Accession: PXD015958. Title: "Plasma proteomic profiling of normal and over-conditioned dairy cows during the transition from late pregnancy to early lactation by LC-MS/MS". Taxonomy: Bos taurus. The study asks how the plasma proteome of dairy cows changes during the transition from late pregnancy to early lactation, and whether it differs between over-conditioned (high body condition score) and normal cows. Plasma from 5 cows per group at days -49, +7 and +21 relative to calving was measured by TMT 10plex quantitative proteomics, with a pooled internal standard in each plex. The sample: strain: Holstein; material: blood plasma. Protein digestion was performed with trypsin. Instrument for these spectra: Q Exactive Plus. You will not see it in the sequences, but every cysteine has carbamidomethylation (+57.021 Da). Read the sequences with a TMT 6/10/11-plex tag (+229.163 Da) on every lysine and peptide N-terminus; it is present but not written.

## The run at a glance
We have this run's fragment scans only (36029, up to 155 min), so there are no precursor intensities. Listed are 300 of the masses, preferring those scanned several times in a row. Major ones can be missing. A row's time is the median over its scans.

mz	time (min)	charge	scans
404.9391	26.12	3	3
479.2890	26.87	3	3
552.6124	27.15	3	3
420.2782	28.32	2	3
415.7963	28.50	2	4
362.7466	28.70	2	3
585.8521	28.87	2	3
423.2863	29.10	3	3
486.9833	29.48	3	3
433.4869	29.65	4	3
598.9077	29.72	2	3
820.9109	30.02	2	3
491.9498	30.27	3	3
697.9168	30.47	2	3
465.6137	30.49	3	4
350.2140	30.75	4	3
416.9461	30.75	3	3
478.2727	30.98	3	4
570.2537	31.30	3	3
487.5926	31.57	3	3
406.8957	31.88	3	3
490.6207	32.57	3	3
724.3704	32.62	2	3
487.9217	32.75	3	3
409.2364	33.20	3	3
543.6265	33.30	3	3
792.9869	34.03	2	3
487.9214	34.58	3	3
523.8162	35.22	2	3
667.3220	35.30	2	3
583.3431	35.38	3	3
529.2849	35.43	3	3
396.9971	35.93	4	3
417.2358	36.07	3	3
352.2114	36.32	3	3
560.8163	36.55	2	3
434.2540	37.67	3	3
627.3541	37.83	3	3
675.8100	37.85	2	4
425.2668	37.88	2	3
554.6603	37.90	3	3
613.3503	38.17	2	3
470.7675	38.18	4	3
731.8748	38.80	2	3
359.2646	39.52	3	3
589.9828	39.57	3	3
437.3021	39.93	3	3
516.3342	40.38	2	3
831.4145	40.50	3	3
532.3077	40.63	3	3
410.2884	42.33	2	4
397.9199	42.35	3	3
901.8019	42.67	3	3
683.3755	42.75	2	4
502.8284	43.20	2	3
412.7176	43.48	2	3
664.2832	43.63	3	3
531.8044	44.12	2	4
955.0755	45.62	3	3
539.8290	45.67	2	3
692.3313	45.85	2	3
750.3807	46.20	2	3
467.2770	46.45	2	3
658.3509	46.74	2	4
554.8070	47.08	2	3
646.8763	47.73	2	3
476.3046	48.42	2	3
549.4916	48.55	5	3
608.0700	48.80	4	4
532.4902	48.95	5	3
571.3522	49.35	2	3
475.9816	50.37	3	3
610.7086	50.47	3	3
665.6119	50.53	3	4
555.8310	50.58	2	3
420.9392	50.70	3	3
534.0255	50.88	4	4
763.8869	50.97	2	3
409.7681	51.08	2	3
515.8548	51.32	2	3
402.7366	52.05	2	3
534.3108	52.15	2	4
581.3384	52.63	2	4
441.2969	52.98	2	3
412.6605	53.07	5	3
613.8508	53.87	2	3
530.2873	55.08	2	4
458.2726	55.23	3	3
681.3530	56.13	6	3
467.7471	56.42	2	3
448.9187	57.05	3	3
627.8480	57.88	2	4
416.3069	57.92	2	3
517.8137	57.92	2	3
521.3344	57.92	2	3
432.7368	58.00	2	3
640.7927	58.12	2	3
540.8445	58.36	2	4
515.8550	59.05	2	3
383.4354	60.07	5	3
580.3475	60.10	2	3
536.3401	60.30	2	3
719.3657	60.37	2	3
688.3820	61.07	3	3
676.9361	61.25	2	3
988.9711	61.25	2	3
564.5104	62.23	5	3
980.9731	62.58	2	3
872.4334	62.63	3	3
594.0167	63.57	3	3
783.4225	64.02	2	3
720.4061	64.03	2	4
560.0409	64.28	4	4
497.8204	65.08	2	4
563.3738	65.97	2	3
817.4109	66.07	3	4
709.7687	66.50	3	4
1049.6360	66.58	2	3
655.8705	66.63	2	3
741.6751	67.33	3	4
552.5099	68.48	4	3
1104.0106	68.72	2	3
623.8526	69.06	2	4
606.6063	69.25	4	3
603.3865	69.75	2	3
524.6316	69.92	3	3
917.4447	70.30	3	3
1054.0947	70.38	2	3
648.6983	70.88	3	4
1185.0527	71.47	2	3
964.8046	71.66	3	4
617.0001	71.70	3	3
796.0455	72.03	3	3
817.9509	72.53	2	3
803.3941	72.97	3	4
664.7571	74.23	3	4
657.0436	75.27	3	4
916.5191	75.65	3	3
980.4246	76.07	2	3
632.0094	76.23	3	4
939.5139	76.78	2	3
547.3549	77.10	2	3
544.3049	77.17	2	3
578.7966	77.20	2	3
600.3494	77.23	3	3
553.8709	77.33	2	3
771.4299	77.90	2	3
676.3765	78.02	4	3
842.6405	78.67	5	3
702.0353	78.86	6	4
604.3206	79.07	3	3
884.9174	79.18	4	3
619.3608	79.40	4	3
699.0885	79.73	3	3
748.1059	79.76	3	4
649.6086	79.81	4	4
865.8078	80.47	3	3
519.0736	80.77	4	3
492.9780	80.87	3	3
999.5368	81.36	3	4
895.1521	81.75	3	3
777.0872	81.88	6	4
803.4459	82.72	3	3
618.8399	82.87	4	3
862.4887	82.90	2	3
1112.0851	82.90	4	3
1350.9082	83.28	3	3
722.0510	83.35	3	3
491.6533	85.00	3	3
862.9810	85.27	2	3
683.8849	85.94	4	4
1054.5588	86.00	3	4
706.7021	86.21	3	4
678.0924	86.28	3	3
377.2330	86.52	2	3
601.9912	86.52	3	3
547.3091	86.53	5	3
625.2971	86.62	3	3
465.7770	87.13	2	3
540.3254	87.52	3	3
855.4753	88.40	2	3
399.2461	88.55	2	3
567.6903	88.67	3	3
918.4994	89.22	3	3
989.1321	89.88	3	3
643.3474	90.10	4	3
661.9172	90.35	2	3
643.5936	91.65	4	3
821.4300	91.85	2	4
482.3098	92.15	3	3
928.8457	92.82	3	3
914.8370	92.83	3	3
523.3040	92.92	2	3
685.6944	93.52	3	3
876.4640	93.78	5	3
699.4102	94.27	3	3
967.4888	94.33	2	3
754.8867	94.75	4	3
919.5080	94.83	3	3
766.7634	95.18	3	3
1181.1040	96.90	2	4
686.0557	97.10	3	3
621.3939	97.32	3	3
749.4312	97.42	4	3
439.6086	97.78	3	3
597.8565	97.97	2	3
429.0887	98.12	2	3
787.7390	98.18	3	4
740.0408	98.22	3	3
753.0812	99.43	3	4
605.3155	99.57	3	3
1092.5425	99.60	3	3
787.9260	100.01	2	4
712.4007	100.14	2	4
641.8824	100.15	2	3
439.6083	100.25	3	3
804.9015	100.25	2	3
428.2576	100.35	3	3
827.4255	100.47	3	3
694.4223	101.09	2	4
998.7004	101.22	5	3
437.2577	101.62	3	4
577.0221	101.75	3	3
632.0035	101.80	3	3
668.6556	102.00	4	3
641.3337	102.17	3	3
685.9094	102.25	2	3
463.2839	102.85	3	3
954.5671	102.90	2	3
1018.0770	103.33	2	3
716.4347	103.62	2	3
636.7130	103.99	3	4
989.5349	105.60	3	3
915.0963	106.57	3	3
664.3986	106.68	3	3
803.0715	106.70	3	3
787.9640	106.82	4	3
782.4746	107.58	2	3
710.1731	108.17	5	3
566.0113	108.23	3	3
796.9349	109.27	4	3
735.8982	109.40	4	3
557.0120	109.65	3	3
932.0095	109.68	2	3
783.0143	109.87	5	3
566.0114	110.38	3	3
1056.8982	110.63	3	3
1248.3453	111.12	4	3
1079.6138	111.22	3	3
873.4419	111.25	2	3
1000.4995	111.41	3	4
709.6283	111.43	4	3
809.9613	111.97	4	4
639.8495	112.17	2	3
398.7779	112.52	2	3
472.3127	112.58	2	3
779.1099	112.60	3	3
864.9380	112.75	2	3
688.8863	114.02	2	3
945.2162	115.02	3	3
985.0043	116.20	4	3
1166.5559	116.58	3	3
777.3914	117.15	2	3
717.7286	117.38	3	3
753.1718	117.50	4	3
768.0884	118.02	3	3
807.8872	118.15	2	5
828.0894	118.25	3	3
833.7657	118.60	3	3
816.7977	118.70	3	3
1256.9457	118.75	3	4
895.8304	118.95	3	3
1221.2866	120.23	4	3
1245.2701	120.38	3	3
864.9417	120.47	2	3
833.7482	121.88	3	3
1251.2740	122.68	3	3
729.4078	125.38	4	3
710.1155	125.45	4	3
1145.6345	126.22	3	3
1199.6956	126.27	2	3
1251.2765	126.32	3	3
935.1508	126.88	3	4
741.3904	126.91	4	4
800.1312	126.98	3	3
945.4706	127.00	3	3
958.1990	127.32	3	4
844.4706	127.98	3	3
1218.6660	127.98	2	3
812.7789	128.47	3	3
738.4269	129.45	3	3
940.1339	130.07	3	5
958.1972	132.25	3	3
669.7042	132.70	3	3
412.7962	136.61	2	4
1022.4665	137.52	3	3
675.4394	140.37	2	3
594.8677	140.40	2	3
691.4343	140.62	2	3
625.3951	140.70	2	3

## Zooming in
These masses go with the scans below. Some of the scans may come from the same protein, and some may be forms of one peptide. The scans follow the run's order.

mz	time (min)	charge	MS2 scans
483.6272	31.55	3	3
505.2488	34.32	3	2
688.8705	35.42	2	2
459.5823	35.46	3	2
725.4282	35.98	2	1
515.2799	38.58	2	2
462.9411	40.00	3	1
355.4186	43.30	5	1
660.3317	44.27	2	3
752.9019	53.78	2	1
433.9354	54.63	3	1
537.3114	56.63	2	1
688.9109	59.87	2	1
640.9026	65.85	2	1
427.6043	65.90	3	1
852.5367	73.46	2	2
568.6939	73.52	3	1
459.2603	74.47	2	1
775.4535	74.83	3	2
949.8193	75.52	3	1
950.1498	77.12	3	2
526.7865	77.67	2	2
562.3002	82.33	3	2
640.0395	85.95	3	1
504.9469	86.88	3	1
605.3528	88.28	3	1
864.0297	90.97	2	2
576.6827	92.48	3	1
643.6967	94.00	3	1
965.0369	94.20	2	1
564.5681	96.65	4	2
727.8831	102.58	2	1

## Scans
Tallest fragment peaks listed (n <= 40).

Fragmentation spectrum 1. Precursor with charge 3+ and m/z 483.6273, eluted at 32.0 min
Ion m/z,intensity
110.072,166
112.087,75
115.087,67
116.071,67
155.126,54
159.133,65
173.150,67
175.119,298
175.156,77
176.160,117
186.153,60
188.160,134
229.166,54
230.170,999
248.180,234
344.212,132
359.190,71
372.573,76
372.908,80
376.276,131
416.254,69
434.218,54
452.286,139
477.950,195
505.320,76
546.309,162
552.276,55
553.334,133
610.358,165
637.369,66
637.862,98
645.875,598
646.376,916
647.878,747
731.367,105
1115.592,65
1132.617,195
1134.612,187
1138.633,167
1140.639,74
Ion assignments:
376.276,y1 +K
505.320,y2 +E
553.334,y6^2+
344.212,b1 +N
477.950,p-NH3^3+
230.170,tag ion
Proposed sequence: NGGKEEK 0.90
Protein: Complement C3 (C3, Q2UVX4)

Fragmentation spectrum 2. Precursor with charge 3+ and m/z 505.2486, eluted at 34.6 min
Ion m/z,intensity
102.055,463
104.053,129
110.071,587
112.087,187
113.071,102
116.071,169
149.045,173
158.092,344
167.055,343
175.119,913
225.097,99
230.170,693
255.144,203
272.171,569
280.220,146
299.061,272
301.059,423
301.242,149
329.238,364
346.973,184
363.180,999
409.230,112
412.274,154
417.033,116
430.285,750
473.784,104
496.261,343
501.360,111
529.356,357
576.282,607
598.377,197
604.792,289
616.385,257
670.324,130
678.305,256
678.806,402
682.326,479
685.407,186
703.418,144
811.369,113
Ion assignments:
175.119,y1 +R
363.180,y3 +GM
576.282,b5^2+
604.792,b6^2+ +G
158.092,y1-NH3
102.055,imm E
104.053,imm M
112.087,imm R-NH3
230.170,tag ion
Proposed sequence: KCCEDGMR 0.90
Protein: Complement C3 (C3, Q2UVX4)

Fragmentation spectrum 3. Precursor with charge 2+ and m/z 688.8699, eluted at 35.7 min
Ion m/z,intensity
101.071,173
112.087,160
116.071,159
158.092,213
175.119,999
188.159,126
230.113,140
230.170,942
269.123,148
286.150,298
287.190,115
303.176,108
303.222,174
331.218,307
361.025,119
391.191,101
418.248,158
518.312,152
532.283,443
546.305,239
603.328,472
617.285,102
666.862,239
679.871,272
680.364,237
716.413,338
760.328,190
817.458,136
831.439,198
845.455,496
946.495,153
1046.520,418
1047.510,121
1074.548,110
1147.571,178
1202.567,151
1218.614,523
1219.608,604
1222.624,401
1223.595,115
Ion assignments:
175.119,y1 +R
303.176,y2 +Q
532.283,y4 +TQ
831.439,y7 +GLE
1046.520,y9 +SQ
331.218,b1 +T
418.248,b2 +S
546.305,b3 +Q
603.328,b4 +G
716.413,b5 +L
845.455,b6 +E
946.495,b7 +T
1074.548,b8 +Q
158.092,y1-NH3
286.150,y2-NH3
303.222,a1
518.312,a3
817.458,a6
679.871,p-H2O^2+
680.364,p-NH3^2+
230.113,TQ internal
101.071,imm Q
112.087,imm R-NH3
230.170,tag ion
Proposed sequence: TSQGLETQQR 0.99
Protein: Complement C3 (C3, Q2UVX4)

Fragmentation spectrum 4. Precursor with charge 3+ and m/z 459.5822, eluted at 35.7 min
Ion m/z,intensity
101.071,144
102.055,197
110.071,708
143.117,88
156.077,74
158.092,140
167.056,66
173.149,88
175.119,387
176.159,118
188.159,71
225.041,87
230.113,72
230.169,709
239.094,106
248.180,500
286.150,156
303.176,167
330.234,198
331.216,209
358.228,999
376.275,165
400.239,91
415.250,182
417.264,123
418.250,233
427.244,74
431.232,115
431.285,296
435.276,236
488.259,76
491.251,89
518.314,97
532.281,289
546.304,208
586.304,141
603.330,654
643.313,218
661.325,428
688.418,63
The same neutral mass as scan 3, at another charge and at about the same time. Recurring here: that scan's b1, b2, b3, b4, y1, y2 and y4.
Ion assignments:
175.119,y1 +R
303.176,y2 +Q
431.232,y3 +Q
532.281,y4 +T
661.325,y5 +E
331.216,b1 +T
418.250,b2 +S
546.304,b3 +Q
603.330,b4 +G
158.092,y1-NH3
286.150,y2-NH3
643.313,y5-H2O
400.239,b2-H2O
586.304,b4-NH3
518.314,a3
101.071,imm Q
102.055,imm E
230.169,tag ion
Proposed sequence: TSQGLETQQR 0.99
Protein: Complement C3 (C3, Q2UVX4)

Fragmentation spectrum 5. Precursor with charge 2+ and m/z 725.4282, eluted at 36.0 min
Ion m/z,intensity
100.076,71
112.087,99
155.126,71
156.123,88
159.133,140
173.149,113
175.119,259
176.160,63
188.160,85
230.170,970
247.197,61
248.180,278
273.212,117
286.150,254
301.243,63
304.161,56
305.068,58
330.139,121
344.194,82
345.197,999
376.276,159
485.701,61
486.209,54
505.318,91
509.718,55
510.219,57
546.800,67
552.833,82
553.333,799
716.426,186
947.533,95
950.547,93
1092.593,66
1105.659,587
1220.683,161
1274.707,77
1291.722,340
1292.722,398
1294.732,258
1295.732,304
Compared with scan 1, this peptide measures about 0.98 Da heavier. The peaks in common include that scan's y1, y2 and y6^2+. Moved by the same mass: scan 1's b1 to 345.197.
Ion assignments:
376.276,y1 +K
505.318,y2 +E
1105.659,y6
553.333,y6^2+
345.197,b1 +N(deam)
716.426,p-H2O^2+
230.170,tag ion
Proposed sequence: N(deam)GGKEEK 0.75; or DGEKGEK 0.10
Different peptides fit this precursor.
Protein: Complement C3 (C3, Q2UVX4), if the peptide is right

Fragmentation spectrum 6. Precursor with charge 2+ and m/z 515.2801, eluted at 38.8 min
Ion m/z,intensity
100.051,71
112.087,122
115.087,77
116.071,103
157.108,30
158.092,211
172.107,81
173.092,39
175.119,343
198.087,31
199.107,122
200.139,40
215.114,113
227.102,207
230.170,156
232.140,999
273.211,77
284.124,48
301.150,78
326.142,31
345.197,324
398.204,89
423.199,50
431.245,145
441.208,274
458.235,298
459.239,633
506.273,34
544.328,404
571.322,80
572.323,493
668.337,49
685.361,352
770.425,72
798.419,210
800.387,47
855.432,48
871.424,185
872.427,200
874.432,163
Ion assignments:
175.119,y1 +R
232.140,y2 +G
458.235,y4 +PE
571.322,y5 +I
685.361,y6 +N
345.197,b1 +D
459.239,b2 +N
572.323,b3 +I
798.419,b5 +PE
855.432,b6 +G
157.108,y1-H2O
158.092,y1-NH3
215.114,y2-NH3
441.208,y4-NH3
668.337,y6-NH3
431.245,a2
544.328,a3
770.425,a5
506.273,p-H2O^2+
199.107,PE-CO internal
227.102,PE internal
284.124,PEG internal
112.087,imm R-NH3
230.170,tag ion
Proposed sequence: DNIPEGR 0.98
Protein: Complement C3 (C3, Q2UVX4)

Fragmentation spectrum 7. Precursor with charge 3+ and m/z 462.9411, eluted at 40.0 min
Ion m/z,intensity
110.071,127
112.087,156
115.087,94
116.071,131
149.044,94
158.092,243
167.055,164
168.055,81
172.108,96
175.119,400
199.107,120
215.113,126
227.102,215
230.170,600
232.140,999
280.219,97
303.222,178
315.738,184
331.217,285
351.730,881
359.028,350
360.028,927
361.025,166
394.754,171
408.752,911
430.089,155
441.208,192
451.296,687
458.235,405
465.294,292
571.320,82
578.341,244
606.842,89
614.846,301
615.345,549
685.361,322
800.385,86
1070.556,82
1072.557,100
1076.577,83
Relative to scan 6, this peptide measures about 357.26 Da heavier. Recurring here: that scan's y1, y2, y4, y5 and y6.
Ion assignments:
175.119,y1 +R
232.140,y2 +G
458.235,y4 +PE
571.320,y5 +I
685.361,y6 +N
800.385,y7 +D
351.730,b2^2+ +KD
408.752,b3^2+ +N
465.294,b4^2+ +I
578.341,b6^2+ +PE
158.092,y1-NH3
215.113,y2-NH3
441.208,y4-NH3
199.107,PE-CO internal
227.102,PE internal
112.087,imm R-NH3
230.170,tag ion
Proposed sequence: KDNIPEGR 0.99
Protein: Complement C3 (C3, Q2UVX4)

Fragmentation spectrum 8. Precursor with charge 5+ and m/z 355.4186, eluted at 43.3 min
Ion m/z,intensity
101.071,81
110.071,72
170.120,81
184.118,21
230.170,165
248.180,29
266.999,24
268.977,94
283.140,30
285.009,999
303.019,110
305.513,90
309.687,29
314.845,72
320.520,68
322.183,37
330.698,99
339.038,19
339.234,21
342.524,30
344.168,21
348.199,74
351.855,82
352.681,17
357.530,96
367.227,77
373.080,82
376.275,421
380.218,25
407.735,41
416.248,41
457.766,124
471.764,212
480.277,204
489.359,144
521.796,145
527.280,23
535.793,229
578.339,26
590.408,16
Ion assignments:
376.275,y1 +K
489.359,y2 +L
590.408,y3 +T
367.227,b1 +H
184.118,b1^2+
330.698,b3^2+ +HR
407.735,b5^2+ +PG
471.764,b6^2+ +Q
314.845,b6^3+
535.793,b7^2+ +Q
357.530,b7^3+
322.183,b3-NH3^2+
527.280,b7-NH3^2+
339.234,a1
283.140,PGQ internal
101.071,imm Q
110.071,imm H
230.170,tag ion
Proposed sequence: HHRPGQQITLK 0.99
Protein: Complement C3 (C3, Q2UVX4)

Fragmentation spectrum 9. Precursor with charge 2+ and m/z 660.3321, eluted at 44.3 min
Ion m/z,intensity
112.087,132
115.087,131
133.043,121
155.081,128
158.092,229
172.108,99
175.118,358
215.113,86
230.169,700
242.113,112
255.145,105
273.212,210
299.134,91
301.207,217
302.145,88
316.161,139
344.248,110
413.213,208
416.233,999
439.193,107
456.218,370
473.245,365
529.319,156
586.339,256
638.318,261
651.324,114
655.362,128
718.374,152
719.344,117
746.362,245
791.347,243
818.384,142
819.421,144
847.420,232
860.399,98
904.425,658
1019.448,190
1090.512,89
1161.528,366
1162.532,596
Ion assignments:
175.118,y1 +R
473.245,y5
791.347,y8 +GCT
904.425,y9 +I
1019.448,y10 +D
301.207,b1 +A
416.233,b2 +D
529.319,b3 +I
586.339,b4 +G
746.362,b5 +C
847.420,b6 +T
158.092,y1-NH3
215.113,y2-NH3
302.145,y3-NH3
456.218,y5-NH3
273.212,a1
718.374,a5
819.421,a6
651.324,p-H2O^2+
155.081,PG internal
242.113,PGS internal
299.134,PGSG internal
112.087,imm R-NH3
133.043,imm C(cam)
230.169,tag ion
Proposed sequence: ADIGCTPGSGR 0.99
Protein: Complement C3 (C3, Q2UVX4)

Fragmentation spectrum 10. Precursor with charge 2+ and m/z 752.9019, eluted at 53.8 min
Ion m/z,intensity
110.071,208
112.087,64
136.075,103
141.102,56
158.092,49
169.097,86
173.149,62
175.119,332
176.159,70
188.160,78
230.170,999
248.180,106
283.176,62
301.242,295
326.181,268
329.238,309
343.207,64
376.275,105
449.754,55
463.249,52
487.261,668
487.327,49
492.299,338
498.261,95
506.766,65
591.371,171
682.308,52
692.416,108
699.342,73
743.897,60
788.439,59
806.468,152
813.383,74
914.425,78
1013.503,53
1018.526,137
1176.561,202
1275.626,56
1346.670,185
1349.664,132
Ion assignments:
175.119,y1 +R
343.207,y3 +PA
487.261,y5 +GS
699.342,y7 +PD
813.383,y8 +N
914.425,y9 +T
1013.503,y10 +V
1176.561,y11 +Y
329.238,b1 +V
492.299,b2 +Y
591.371,b3 +V
692.416,b4 +T
806.468,b5 +N
1018.526,b7 +PD
158.092,y1-NH3
326.181,y3-NH3
682.308,y7-NH3
788.439,b5-H2O
301.242,a1
743.897,p-H2O^2+
141.102,PA-CO internal
169.097,PA internal
112.087,imm R-NH3
136.075,imm Y
230.170,tag ion
Proposed sequence: VYVTNPDGSPAR 0.99
Protein: Complement C3 (C3, Q2UVX4)

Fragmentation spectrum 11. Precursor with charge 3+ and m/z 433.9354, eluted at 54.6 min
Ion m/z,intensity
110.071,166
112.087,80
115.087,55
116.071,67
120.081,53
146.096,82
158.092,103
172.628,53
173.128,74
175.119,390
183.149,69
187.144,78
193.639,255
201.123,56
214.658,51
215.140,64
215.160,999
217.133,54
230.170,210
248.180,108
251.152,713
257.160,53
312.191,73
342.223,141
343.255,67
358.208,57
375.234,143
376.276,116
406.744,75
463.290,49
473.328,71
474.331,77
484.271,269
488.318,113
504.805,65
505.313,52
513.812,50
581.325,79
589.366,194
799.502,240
Ion assignments:
175.119,y1 +R
375.234,y3 +TV
488.318,y4 +I
589.366,y5 +T
799.502,y7 +PL
193.639,b1^2+ +R
251.152,b2^2+ +D
406.744,b5^2+ +PLT
463.290,b6^2+ +I
513.812,b7^2+ +T
158.092,y1-NH3
257.160,y2-NH3
358.208,y3-NH3
484.271,b2-NH3
581.325,b3-NH3
504.805,b7-H2O^2+
173.128,TV-CO internal
187.144,LT-CO internal
201.123,TV internal
215.140,LT internal
312.191,PLT internal
112.087,imm R-NH3
230.170,tag ion
Proposed sequence: RDPLTITVR 0.99
Protein: Complement C3 (C3, Q2UVX4)

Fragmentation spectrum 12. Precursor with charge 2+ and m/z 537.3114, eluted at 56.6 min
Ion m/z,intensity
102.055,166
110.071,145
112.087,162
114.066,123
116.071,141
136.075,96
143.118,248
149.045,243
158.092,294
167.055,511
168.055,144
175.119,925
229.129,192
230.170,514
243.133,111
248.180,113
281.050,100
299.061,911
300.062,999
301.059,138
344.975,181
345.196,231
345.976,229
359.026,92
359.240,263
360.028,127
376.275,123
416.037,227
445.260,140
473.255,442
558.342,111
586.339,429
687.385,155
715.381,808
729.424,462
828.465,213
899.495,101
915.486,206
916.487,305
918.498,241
Ion assignments:
175.119,y1 +R
359.240,y3 +LA
729.424,y7
345.196,b1 +D
473.255,b3 +GA
586.339,b4 +L
715.381,b5 +E
828.465,b6 +L
899.495,b7 +A
158.092,y1-NH3
229.129,y2-NH3
445.260,a3
558.342,a4
687.385,a5
102.055,imm E
112.087,imm R-NH3
230.170,tag ion
Proposed sequence: DGALELAR 0.99
Protein: Complement C3 (C3, Q2UVX4)

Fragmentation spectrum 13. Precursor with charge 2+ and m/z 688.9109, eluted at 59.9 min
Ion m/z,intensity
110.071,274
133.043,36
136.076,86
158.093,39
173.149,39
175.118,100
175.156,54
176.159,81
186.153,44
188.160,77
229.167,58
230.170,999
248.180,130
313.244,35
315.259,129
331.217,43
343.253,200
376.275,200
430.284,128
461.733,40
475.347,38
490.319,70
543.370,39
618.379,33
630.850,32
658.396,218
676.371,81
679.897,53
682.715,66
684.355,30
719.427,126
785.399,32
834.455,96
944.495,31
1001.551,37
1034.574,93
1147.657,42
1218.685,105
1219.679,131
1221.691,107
Ion assignments:
376.275,y1 +K
490.319,y2 +N
618.379,y3 +Q
719.427,y4 +T
834.455,y5 +N(deam)
1034.574,y7 +SI
343.253,b1 +L
430.284,b2 +S
543.370,b3 +I
658.396,b4 +N(deam)
1001.551,b7 +TQN
315.259,a1
679.897,p-H2O^2+
230.170,tag ion
Proposed sequence: LSIN(deam)TQNK 0.99
Protein: Complement C3 (C3, Q2UVX4)

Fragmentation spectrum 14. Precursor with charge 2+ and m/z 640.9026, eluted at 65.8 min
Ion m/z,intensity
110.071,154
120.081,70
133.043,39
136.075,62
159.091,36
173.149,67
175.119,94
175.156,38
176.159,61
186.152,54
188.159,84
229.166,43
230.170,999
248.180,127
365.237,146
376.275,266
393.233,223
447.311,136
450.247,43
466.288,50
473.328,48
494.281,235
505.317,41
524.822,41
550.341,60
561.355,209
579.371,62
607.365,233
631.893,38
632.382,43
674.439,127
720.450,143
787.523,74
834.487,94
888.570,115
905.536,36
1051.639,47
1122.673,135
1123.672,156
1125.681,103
Ion assignments:
376.275,y1 +K
447.311,y2 +A
561.355,y3 +N
674.439,y4 +I
787.523,y5 +L
888.570,y6 +T
393.233,b1 +Y
494.281,b2 +T
607.365,b3 +L
720.450,b4 +I
834.487,b5 +N
905.536,b6 +A
365.237,a1
466.288,a2
579.371,a3
631.893,p-H2O^2+
632.382,p-NH3^2+
136.075,imm Y
230.170,tag ion
Proposed sequence: YTLINAK 0.99
Protein: Complement C3 (C3, Q2UVX4)

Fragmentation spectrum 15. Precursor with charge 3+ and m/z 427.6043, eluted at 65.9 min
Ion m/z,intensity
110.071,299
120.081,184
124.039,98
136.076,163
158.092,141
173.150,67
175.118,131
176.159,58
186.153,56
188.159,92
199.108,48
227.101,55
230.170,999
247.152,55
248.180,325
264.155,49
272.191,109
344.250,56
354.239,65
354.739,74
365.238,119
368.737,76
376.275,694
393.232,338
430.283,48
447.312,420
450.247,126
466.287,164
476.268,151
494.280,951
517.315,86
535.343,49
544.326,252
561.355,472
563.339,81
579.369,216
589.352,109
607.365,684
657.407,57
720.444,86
Same neutral mass as scan 14, in a different charge state and at about the same time. The peaks in common include that scan's b1, b2, b3, b4, y1, y2 and y3.
Ion assignments:
376.275,y1 +K
447.312,y2 +A
561.355,y3 +N
393.232,b1 +Y
494.280,b2 +T
607.365,b3 +L
720.444,b4 +I
430.283,y2-NH3
544.326,y3-NH3
657.407,y4-NH3
476.268,b2-H2O
589.352,b3-H2O
365.238,a1
466.287,a2
579.369,a3
136.076,imm Y
230.170,tag ion
Proposed sequence: YTLINAK 0.99
Protein: Complement C3 (C3, Q2UVX4)

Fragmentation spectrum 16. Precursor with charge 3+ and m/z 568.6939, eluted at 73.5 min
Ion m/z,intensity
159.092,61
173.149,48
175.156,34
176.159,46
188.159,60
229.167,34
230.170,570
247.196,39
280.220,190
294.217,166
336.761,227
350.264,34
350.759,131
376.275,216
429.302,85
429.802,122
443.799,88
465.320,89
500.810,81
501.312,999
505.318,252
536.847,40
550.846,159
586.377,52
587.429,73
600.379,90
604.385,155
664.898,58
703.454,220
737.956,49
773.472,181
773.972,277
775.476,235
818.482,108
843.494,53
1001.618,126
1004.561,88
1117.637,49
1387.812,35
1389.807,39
Ion assignments:
376.275,y1 +K
505.318,y2 +E
604.385,y3 +V
703.454,y4 +V
818.482,y5 +D
1004.561,y6 +W
1117.637,y7 +I
587.429,b1 +K
294.217,b1^2+
350.759,b2^2+ +I
443.799,b3^2+ +W
1001.618,b4 +D
501.312,b4^2+
550.846,b5^2+ +V
600.379,b6^2+ +V
664.898,b7^2+ +E
586.377,y3-H2O
159.092,imm W
230.170,tag ion
Proposed sequence: KIWDVVEK 0.99
Protein: Complement C3 (C3, Q2UVX4)

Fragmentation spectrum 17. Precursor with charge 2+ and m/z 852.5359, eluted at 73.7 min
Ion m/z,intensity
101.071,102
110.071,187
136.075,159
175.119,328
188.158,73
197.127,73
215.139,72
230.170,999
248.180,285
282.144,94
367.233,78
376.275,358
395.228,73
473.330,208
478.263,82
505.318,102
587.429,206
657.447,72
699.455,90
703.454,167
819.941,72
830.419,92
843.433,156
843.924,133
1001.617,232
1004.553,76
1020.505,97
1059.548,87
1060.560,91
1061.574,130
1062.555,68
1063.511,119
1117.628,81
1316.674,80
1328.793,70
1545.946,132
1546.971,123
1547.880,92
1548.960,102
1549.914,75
The same neutral mass as scan 16, in a different charge state and at about the same time. The peaks in common include that scan's b1, b4, y1, y2, y4 and y6.
Ion assignments:
376.275,y1 +K
505.318,y2 +E
703.454,y4 +VV
1004.553,y6 +WD
587.429,b1 +K
1001.617,b4 +IWD
1328.793,b7 +VVE
230.170,tag ion
Proposed sequence: KIWDVVEK 0.99
Protein: Complement C3 (C3, Q2UVX4)

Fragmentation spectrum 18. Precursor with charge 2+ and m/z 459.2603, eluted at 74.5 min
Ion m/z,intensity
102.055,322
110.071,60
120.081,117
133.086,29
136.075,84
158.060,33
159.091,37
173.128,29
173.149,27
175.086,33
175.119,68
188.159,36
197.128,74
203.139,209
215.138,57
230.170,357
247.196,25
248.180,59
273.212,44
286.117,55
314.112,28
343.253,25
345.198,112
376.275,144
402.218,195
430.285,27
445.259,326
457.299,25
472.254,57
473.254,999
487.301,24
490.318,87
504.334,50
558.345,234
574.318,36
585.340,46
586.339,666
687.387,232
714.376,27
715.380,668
Against scan 12, this peptide measures about 156.10 Da lighter. Shared peaks include that scan's b1, b3, b4 and b5. Shifted by that mass: that scan's y3 to 203.139 (y2 here).
Ion assignments:
203.139,y2 +LA
345.198,b1 +D
402.218,b2 +G
473.254,b3 +A
586.339,b4 +L
715.380,b5 +E
558.345,a4
687.387,a5
102.055,imm E
230.170,tag ion
Proposed sequence: DGALELA 0.90
Protein: Complement C3 (C3, Q2UVX4)

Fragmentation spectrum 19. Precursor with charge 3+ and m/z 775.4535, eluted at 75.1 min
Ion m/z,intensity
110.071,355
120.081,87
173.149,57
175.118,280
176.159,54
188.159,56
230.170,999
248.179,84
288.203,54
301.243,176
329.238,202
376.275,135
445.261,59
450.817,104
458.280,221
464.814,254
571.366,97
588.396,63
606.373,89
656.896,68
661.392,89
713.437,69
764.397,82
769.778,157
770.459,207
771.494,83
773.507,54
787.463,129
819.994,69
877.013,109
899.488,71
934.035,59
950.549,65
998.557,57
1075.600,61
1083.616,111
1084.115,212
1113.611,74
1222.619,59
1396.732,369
Ion assignments:
175.118,y1 +R
288.203,y2 +L
899.488,y7
1113.611,y9 +TL
1396.732,y12 +PGE
934.035,y14^2+ +LK
998.557,y15^2+ +E
329.238,b1 +V
458.280,b2 +E
571.366,b3 +L
464.814,b4^2+ +K
606.373,b7^2+ +PGE
656.896,b8^2+ +T
713.437,b9^2+ +L
770.459,b10^2+ +N
819.994,b11^2+ +V
877.013,b12^2+ +N
950.549,b13^2+ +F
301.243,a1
769.778,p-NH3^3+
110.071,imm H
120.081,imm F
230.170,tag ion
Proposed sequence: VELKPGETLNVNFHLR 0.99
Protein: Complement C3 (C3, Q2UVX4)

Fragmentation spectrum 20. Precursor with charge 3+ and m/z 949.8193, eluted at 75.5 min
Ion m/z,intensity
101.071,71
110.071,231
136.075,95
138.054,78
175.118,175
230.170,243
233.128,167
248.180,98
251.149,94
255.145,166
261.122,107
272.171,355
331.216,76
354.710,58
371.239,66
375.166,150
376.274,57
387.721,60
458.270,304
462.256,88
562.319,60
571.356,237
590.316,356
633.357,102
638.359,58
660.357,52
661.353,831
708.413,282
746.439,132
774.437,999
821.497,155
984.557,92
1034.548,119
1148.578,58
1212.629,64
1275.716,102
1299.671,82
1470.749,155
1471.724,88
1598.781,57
Ion assignments:
175.118,y1 +R
272.171,y2 +P
371.239,y3 +V
458.270,y4 +S
571.356,y5 +L
708.413,y6 +H
354.710,y6^2+
821.497,y7 +L
984.557,y8 +Y
1299.671,y11 +SNN
1470.749,y13 +GN
1598.781,y14 +Q
331.216,b1 +T
462.256,b2 +M
590.316,b3 +Q
661.353,b4 +A
774.437,b5 +L
1034.548,b7 +PY
255.145,y2-NH3
562.319,a3
633.357,a4
746.439,a5
233.128,PY-CO internal
251.149,LH internal
261.122,PY internal
375.166,PYN internal
101.071,imm Q
110.071,imm H
136.075,imm Y
230.170,tag ion
Proposed sequence: TMQALPYNTQGNSNNYLHLSVPR 0.99
Protein: Complement C3 (C3, Q2UVX4)

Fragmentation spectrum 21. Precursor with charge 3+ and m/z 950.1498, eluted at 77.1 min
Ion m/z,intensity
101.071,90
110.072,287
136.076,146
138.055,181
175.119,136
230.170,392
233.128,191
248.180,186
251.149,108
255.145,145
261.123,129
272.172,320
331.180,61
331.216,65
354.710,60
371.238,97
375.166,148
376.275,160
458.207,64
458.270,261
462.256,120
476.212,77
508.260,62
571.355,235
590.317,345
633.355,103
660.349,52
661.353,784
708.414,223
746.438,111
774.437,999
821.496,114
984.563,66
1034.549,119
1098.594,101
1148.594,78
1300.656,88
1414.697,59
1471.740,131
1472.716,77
Against scan 20, the neutral mass is about 0.99 Da heavier. Recurring here: that scan's y2, y3, y4, y5, y6, y6^2+, y7 and y8. Shifted by that mass: scan 20's y11 to 1300.656, y13 to 1471.740.
Ion assignments:
175.119,y1 +R
272.172,y2 +P
371.238,y3 +V
458.270,y4 +S
571.355,y5 +L
708.414,y6 +H
354.710,y6^2+
821.496,y7 +L
984.563,y8 +Y
1098.594,y9 +N
1300.656,y11 +SN(deam)
1414.697,y12 +N
1471.740,y13 +G
331.216,b1 +T
462.256,b2 +M
590.317,b3 +Q
661.353,b4 +A
774.437,b5 +L
1034.549,b7 +PY
1148.594,b8 +N
255.145,y2-NH3
633.355,a4
746.438,a5
233.128,PY-CO internal
251.149,LH internal
261.123,PY internal
375.166,PYN internal
476.212,PYNT internal
101.071,imm Q
110.072,imm H
136.076,imm Y
230.170,tag ion
Proposed sequence: TMQALPYNTQGNSN(deam)NYLHLSVPR 0.85; or TMQALPYNTQGNSNN(deam)YLHLSVPR 0.10
The site of the modification is ambiguous.
Protein: Complement C3 (C3, Q2UVX4)

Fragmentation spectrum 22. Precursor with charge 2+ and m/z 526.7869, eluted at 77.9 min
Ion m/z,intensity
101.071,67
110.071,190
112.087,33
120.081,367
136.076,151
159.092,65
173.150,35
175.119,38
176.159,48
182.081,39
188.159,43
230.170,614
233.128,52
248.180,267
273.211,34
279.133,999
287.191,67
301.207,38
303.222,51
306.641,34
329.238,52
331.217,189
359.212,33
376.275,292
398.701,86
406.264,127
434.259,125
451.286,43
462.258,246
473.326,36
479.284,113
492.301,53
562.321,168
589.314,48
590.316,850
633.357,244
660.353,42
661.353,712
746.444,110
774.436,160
Compared with scan 20, the neutral mass is about 1794.88 Da lighter. Recurring here: scan 20's b1, b2, b3, b4 and b5.
Ion assignments:
182.081,y1 +Y
279.133,y2 +P
331.217,b1 +T
462.258,b2 +M
590.316,b3 +Q
661.353,b4 +A
774.436,b5 +L
303.222,a1
434.259,a2
562.321,a3
633.357,a4
746.444,a5
101.071,imm Q
136.076,imm Y
230.170,tag ion
Proposed sequence: TMQALPY 0.98
Protein: Complement C3 (C3, Q2UVX4)

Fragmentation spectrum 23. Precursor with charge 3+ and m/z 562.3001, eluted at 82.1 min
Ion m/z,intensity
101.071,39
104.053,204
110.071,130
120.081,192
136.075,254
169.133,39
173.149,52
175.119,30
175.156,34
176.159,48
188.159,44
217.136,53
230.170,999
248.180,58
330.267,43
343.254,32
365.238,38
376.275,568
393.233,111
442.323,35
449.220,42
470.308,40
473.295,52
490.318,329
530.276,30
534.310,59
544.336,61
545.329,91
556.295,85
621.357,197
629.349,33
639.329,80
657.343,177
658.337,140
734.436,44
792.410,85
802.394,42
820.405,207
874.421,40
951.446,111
Ion assignments:
376.275,y1 +K
490.318,y2 +N
621.357,y3 +M
734.436,y4 +I
393.233,b1 +Y
556.295,b2 +Y
657.343,b3 +T
820.405,b4 +Y
951.446,b5 +M
473.295,y2-NH3
639.329,b3-H2O
802.394,b4-H2O
365.238,a1
629.349,a3
792.410,a4
104.053,imm M
136.075,imm Y
230.170,tag ion
Proposed sequence: YYTYMIMNK 0.99
Protein: Complement C3 (C3, Q2UVX4)

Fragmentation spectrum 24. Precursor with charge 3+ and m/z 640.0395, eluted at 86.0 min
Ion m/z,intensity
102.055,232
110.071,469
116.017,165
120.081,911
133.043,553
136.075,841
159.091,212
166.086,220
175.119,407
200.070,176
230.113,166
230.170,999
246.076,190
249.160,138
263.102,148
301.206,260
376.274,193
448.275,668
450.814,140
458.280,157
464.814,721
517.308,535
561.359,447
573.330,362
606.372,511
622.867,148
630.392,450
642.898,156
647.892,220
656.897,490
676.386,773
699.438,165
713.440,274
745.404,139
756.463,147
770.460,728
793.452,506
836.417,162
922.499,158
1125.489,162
Relative to scan 19, the neutral mass is about 406.24 Da lighter. Recurring here: that scan's b2, b4^2+, b7^2+, b8^2+, b9^2+ and b10^2+.
Ion assignments:
166.086,y1 +F
836.417,y7
458.280,b2 +VE
464.814,b4^2+ +LK
606.372,b7^2+ +PGE
656.897,b8^2+ +T
713.440,b9^2+ +L
770.460,b10^2+ +N
263.102,y2-NH3
647.892,b8-H2O^2+
102.055,imm E
120.081,imm F
230.170,tag ion
Proposed sequence: VELKPGETLNVNF 0.99
Protein: Complement C3 (C3, Q2UVX4)

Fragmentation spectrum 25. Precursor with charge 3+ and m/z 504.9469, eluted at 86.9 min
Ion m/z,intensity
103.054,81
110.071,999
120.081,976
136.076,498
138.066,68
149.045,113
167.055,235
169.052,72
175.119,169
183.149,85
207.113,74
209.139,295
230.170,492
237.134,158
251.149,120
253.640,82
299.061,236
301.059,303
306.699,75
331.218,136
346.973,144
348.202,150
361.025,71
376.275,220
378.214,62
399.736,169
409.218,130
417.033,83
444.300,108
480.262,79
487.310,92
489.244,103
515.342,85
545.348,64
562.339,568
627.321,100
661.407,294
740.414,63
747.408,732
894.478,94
Ion assignments:
175.119,y1 +R
409.218,y3 +SF
253.640,y4^2+ +P
331.218,b1 +T
444.300,b2 +I
545.348,b3 +T
747.408,b5 +SD
894.478,b6 +F
489.244,y4-NH3
120.081,imm F
230.170,tag ion
Proposed sequence: TITSDFIPSFR 0.99
Protein: Complement C3 (C3, Q2UVX4)

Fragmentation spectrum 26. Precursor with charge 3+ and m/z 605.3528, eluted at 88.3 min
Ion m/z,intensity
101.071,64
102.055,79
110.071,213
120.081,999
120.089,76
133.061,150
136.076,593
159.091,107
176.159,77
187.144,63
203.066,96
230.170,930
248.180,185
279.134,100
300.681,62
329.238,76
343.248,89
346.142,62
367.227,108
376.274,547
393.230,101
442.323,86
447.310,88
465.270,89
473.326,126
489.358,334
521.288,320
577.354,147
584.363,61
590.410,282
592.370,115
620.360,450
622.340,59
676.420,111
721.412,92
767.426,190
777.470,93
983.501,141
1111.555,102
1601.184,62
Ion assignments:
376.274,y1 +K
489.358,y2 +L
590.410,y3 +T
393.230,b1 +Y
521.288,b3 +AG
620.360,b4 +V
767.426,b5 +F
983.501,b7 +TD
1111.555,b9 +AG
343.248,y4-H2O^2+
465.270,y7-NH3^2+
120.081,imm F
136.076,imm Y
230.170,tag ion
Proposed sequence: YAGVFTDAGLTLK 0.99
Protein: Complement C3 (C3, Q2UVX4)

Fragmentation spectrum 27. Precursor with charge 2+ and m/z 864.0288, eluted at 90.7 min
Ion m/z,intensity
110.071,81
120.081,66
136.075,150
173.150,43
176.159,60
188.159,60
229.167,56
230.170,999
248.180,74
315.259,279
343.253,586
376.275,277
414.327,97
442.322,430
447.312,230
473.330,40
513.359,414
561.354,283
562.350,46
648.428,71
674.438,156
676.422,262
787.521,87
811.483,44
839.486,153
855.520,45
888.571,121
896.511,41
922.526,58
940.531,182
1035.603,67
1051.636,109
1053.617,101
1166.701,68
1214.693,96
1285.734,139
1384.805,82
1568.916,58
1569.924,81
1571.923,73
Relative to scan 15, the neutral mass is about 446.25 Da heavier. The peaks in common include that scan's y1, y2 and y3. Shifted by that mass: that scan's b1 to 839.486 (b5 here), b2 to 940.531 (b6 here), b3 to 1053.617 (b7 here), b4 to 1166.701 (b8 here).
Ion assignments:
376.275,y1 +K
447.312,y2 +A
561.354,y3 +N
674.438,y4 +I
787.521,y5 +L
888.571,y6 +T
1051.636,y7 +Y
1214.693,y8 +Y
1285.734,y9 +A
1384.805,y10 +V
343.253,b1 +L
442.322,b2 +V
513.359,b3 +A
676.422,b4 +Y
839.486,b5 +Y
940.531,b6 +T
1053.617,b7 +L
1166.701,b8 +I
922.526,b6-H2O
1035.603,b7-H2O
315.259,a1
414.327,a2
648.428,a4
855.520,p-NH3^2+
136.075,imm Y
230.170,tag ion
Proposed sequence: LVAYYTLINAK 0.99
Protein: Complement C3 (C3, Q2UVX4)

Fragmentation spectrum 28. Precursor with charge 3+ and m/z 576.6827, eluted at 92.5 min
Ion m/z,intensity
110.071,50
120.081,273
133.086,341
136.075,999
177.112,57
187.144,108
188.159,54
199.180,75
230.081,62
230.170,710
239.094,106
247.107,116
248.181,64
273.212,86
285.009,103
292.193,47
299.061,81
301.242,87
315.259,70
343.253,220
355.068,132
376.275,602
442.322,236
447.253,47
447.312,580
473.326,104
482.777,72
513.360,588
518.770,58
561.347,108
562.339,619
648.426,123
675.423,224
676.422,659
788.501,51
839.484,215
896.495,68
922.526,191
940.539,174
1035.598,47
Relative to scan 27, the neutral mass is about 0.98 Da heavier. The peaks in common include scan 27's b1, b2, b3, b4, b5, b6, y1 and y2. Moved by the same mass: that scan's y3 to 562.339, y4 to 675.423, y5 to 788.501.
Ion assignments:
376.275,y1 +K
447.312,y2 +A
562.339,y3 +N(deam)
675.423,y4 +I
788.501,y5 +L
343.253,b1 +L
442.322,b2 +V
513.360,b3 +A
676.422,b4 +Y
839.484,b5 +Y
940.539,b6 +T
922.526,b6-H2O
1035.598,b7-H2O
315.259,a1
648.426,a4
136.075,imm Y
230.170,tag ion
Proposed sequence: LVAYYTLIN(deam)AK 0.99
Protein: Complement C3 (C3, Q2UVX4)

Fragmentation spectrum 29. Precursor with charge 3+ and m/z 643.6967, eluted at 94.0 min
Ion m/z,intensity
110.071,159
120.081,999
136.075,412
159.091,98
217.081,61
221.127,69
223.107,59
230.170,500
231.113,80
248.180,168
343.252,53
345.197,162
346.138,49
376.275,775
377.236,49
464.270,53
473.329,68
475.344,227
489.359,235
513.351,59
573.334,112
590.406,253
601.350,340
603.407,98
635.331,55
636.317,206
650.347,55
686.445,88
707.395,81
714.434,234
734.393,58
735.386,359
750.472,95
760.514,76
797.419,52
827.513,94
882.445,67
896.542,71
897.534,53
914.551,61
Relative to scan 26, the neutral mass is about 115.03 Da heavier. Recurring here: scan 26's y1, y2 and y3. Moved by the same mass: scan 26's b3 to 636.317 (b4 here), b4 to 735.386 (b5 here).
Ion assignments:
376.275,y1 +K
489.359,y2 +L
590.406,y3 +T
760.514,y5 +GL
345.197,b1 +N(deam)
636.317,b4 +YAG
735.386,b5 +V
707.395,a5
217.081,TD internal
120.081,imm F
136.075,imm Y
230.170,tag ion
Proposed sequence: N(deam)YAGVFTDAGLTLK 0.99
Protein: Complement C3 (C3, Q2UVX4)

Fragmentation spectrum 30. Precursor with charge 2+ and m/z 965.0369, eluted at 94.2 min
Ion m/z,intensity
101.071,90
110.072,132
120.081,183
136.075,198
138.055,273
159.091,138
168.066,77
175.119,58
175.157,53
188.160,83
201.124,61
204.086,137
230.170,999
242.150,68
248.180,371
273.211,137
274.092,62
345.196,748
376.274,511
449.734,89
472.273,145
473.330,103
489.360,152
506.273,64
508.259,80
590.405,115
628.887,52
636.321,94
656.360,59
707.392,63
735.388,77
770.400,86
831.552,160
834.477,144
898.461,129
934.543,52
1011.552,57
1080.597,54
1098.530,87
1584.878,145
Same neutral mass as scan 29, at another charge and at about the same time. Shared peaks include that scan's b1, b4, b5, y1, y2 and y3.
Ion assignments:
376.274,y1 +K
489.360,y2 +L
590.405,y3 +T
831.552,y6 +AGL
1584.878,y13
345.196,b1 +N(deam)
508.259,b2 +Y
636.321,b4 +AG
735.388,b5 +V
1098.530,b8 +FTD
707.392,a5
242.150,AGL internal
120.081,imm F
136.075,imm Y
230.170,tag ion
Proposed sequence: N(deam)YAGVFTDAGLTLK 0.99
Protein: Complement C3 (C3, Q2UVX4)

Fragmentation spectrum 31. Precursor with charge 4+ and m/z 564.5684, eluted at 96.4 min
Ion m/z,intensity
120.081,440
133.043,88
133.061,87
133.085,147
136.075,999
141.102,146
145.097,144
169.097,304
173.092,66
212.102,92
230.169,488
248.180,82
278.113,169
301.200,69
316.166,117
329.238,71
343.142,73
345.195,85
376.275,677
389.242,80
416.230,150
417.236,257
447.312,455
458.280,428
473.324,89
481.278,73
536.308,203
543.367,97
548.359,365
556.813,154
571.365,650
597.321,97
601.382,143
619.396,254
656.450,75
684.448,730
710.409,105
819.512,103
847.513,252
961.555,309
Ion assignments:
376.275,y1 +K
447.312,y2 +A
548.359,y3 +T
619.396,y4 +A
819.512,y6 +SL
329.238,b1 +V
458.280,b2 +E
571.365,b3 +L
684.448,b4 +L
847.513,b5 +Y
961.555,b6 +N
601.382,y4-H2O
301.200,y4-H2O^2+
543.367,a3
656.450,a4
141.102,PA-CO internal
145.097,AT-CO internal
169.097,PA internal
173.092,AT internal
212.102,NP internal
278.113,YN internal
316.166,PAF internal
120.081,imm F
133.043,imm C(cam)
136.075,imm Y
230.169,tag ion
Proposed sequence: VELLYNPAFCSLATAK 0.99
Protein: Complement C3 (C3, Q2UVX4)

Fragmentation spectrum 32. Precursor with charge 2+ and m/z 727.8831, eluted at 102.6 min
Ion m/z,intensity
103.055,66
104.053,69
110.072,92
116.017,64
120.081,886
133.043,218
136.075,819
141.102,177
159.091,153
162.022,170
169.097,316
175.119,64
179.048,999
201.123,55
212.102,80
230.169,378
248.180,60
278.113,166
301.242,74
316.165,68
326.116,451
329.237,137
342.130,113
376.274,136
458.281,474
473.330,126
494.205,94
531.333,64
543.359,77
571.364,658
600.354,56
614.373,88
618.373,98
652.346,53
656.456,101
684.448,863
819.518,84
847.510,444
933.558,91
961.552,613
Against scan 31, this peptide measures about 800.49 Da lighter. Shared peaks include scan 31's b1, b2, b3, b4, b5 and b6.
Ion assignments:
179.048,y1 +C
326.116,y2 +F
494.205,y4 +PA
329.237,b1 +V
458.281,b2 +E
571.364,b3 +L
684.448,b4 +L
847.510,b5 +Y
961.552,b6 +N
301.242,a1
656.456,a4
819.518,a5
933.558,a6
141.102,PA-CO internal
169.097,PA internal
212.102,NP internal
278.113,YN internal
316.165,PAF internal
120.081,imm F
133.043,imm C(cam)
136.075,imm Y
230.169,tag ion
Proposed sequence: VELLYNPAFC 0.99
Protein: Complement C3 (C3, Q2UVX4)

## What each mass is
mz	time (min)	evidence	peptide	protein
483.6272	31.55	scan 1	NGGKEEK	C3
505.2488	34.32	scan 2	KCCEDGMR	C3
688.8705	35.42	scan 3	TSQGLETQQR	C3
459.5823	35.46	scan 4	TSQGLETQQR	C3
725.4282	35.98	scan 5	N(deam)GGKEEK (uncertain)	C3, if the peptide is right
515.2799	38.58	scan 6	DNIPEGR	C3
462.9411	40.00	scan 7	KDNIPEGR	C3
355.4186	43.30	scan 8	HHRPGQQITLK	C3
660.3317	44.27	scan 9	ADIGCTPGSGR	C3
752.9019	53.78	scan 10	VYVTNPDGSPAR	C3
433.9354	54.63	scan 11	RDPLTITVR	C3
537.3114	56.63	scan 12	DGALELAR	C3
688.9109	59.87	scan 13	LSIN(deam)TQNK	C3
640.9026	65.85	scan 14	YTLINAK	C3
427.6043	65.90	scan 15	YTLINAK	C3
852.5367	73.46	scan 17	KIWDVVEK	C3
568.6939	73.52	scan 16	KIWDVVEK	C3
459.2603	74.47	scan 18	DGALELA	C3
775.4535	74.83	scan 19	VELKPGETLNVNFHLR	C3
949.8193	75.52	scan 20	TMQALPYNTQGNSNNYLHLSVPR	C3
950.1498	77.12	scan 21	TMQALPYNTQGNSN(deam)NYLHLSVPR (site uncertain)	C3
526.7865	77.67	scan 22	TMQALPY	C3
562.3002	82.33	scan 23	YYTYMIMNK	C3
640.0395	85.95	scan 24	VELKPGETLNVNF	C3
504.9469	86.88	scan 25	TITSDFIPSFR	C3
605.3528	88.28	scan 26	YAGVFTDAGLTLK	C3
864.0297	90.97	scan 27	LVAYYTLINAK	C3
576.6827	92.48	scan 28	LVAYYTLIN(deam)AK	C3
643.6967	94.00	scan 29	N(deam)YAGVFTDAGLTLK	C3
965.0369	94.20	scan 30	N(deam)YAGVFTDAGLTLK	C3
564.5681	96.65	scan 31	VELLYNPAFCSLATAK	C3
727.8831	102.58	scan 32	VELLYNPAFC	C3

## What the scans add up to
- Scans 1, 2, 3, 4, 6, 7, 8, 9, 10, 11, 12, 13, 14, 15, 16, 17, 18, 19, 20, 21, 22, 23, 24, 25, 26, 27, 28, 29, 30, 31 and 32: 25 peptides of Complement C3 (C3, Q2UVX4). These scans cover residues 373-384, 407-423, 426-433, 438-476, 487-495, 518-539, 565-582, 613-655, 690-697, 739-746 and 863-878 of its 1661 residues. Scan 5 may belong here too.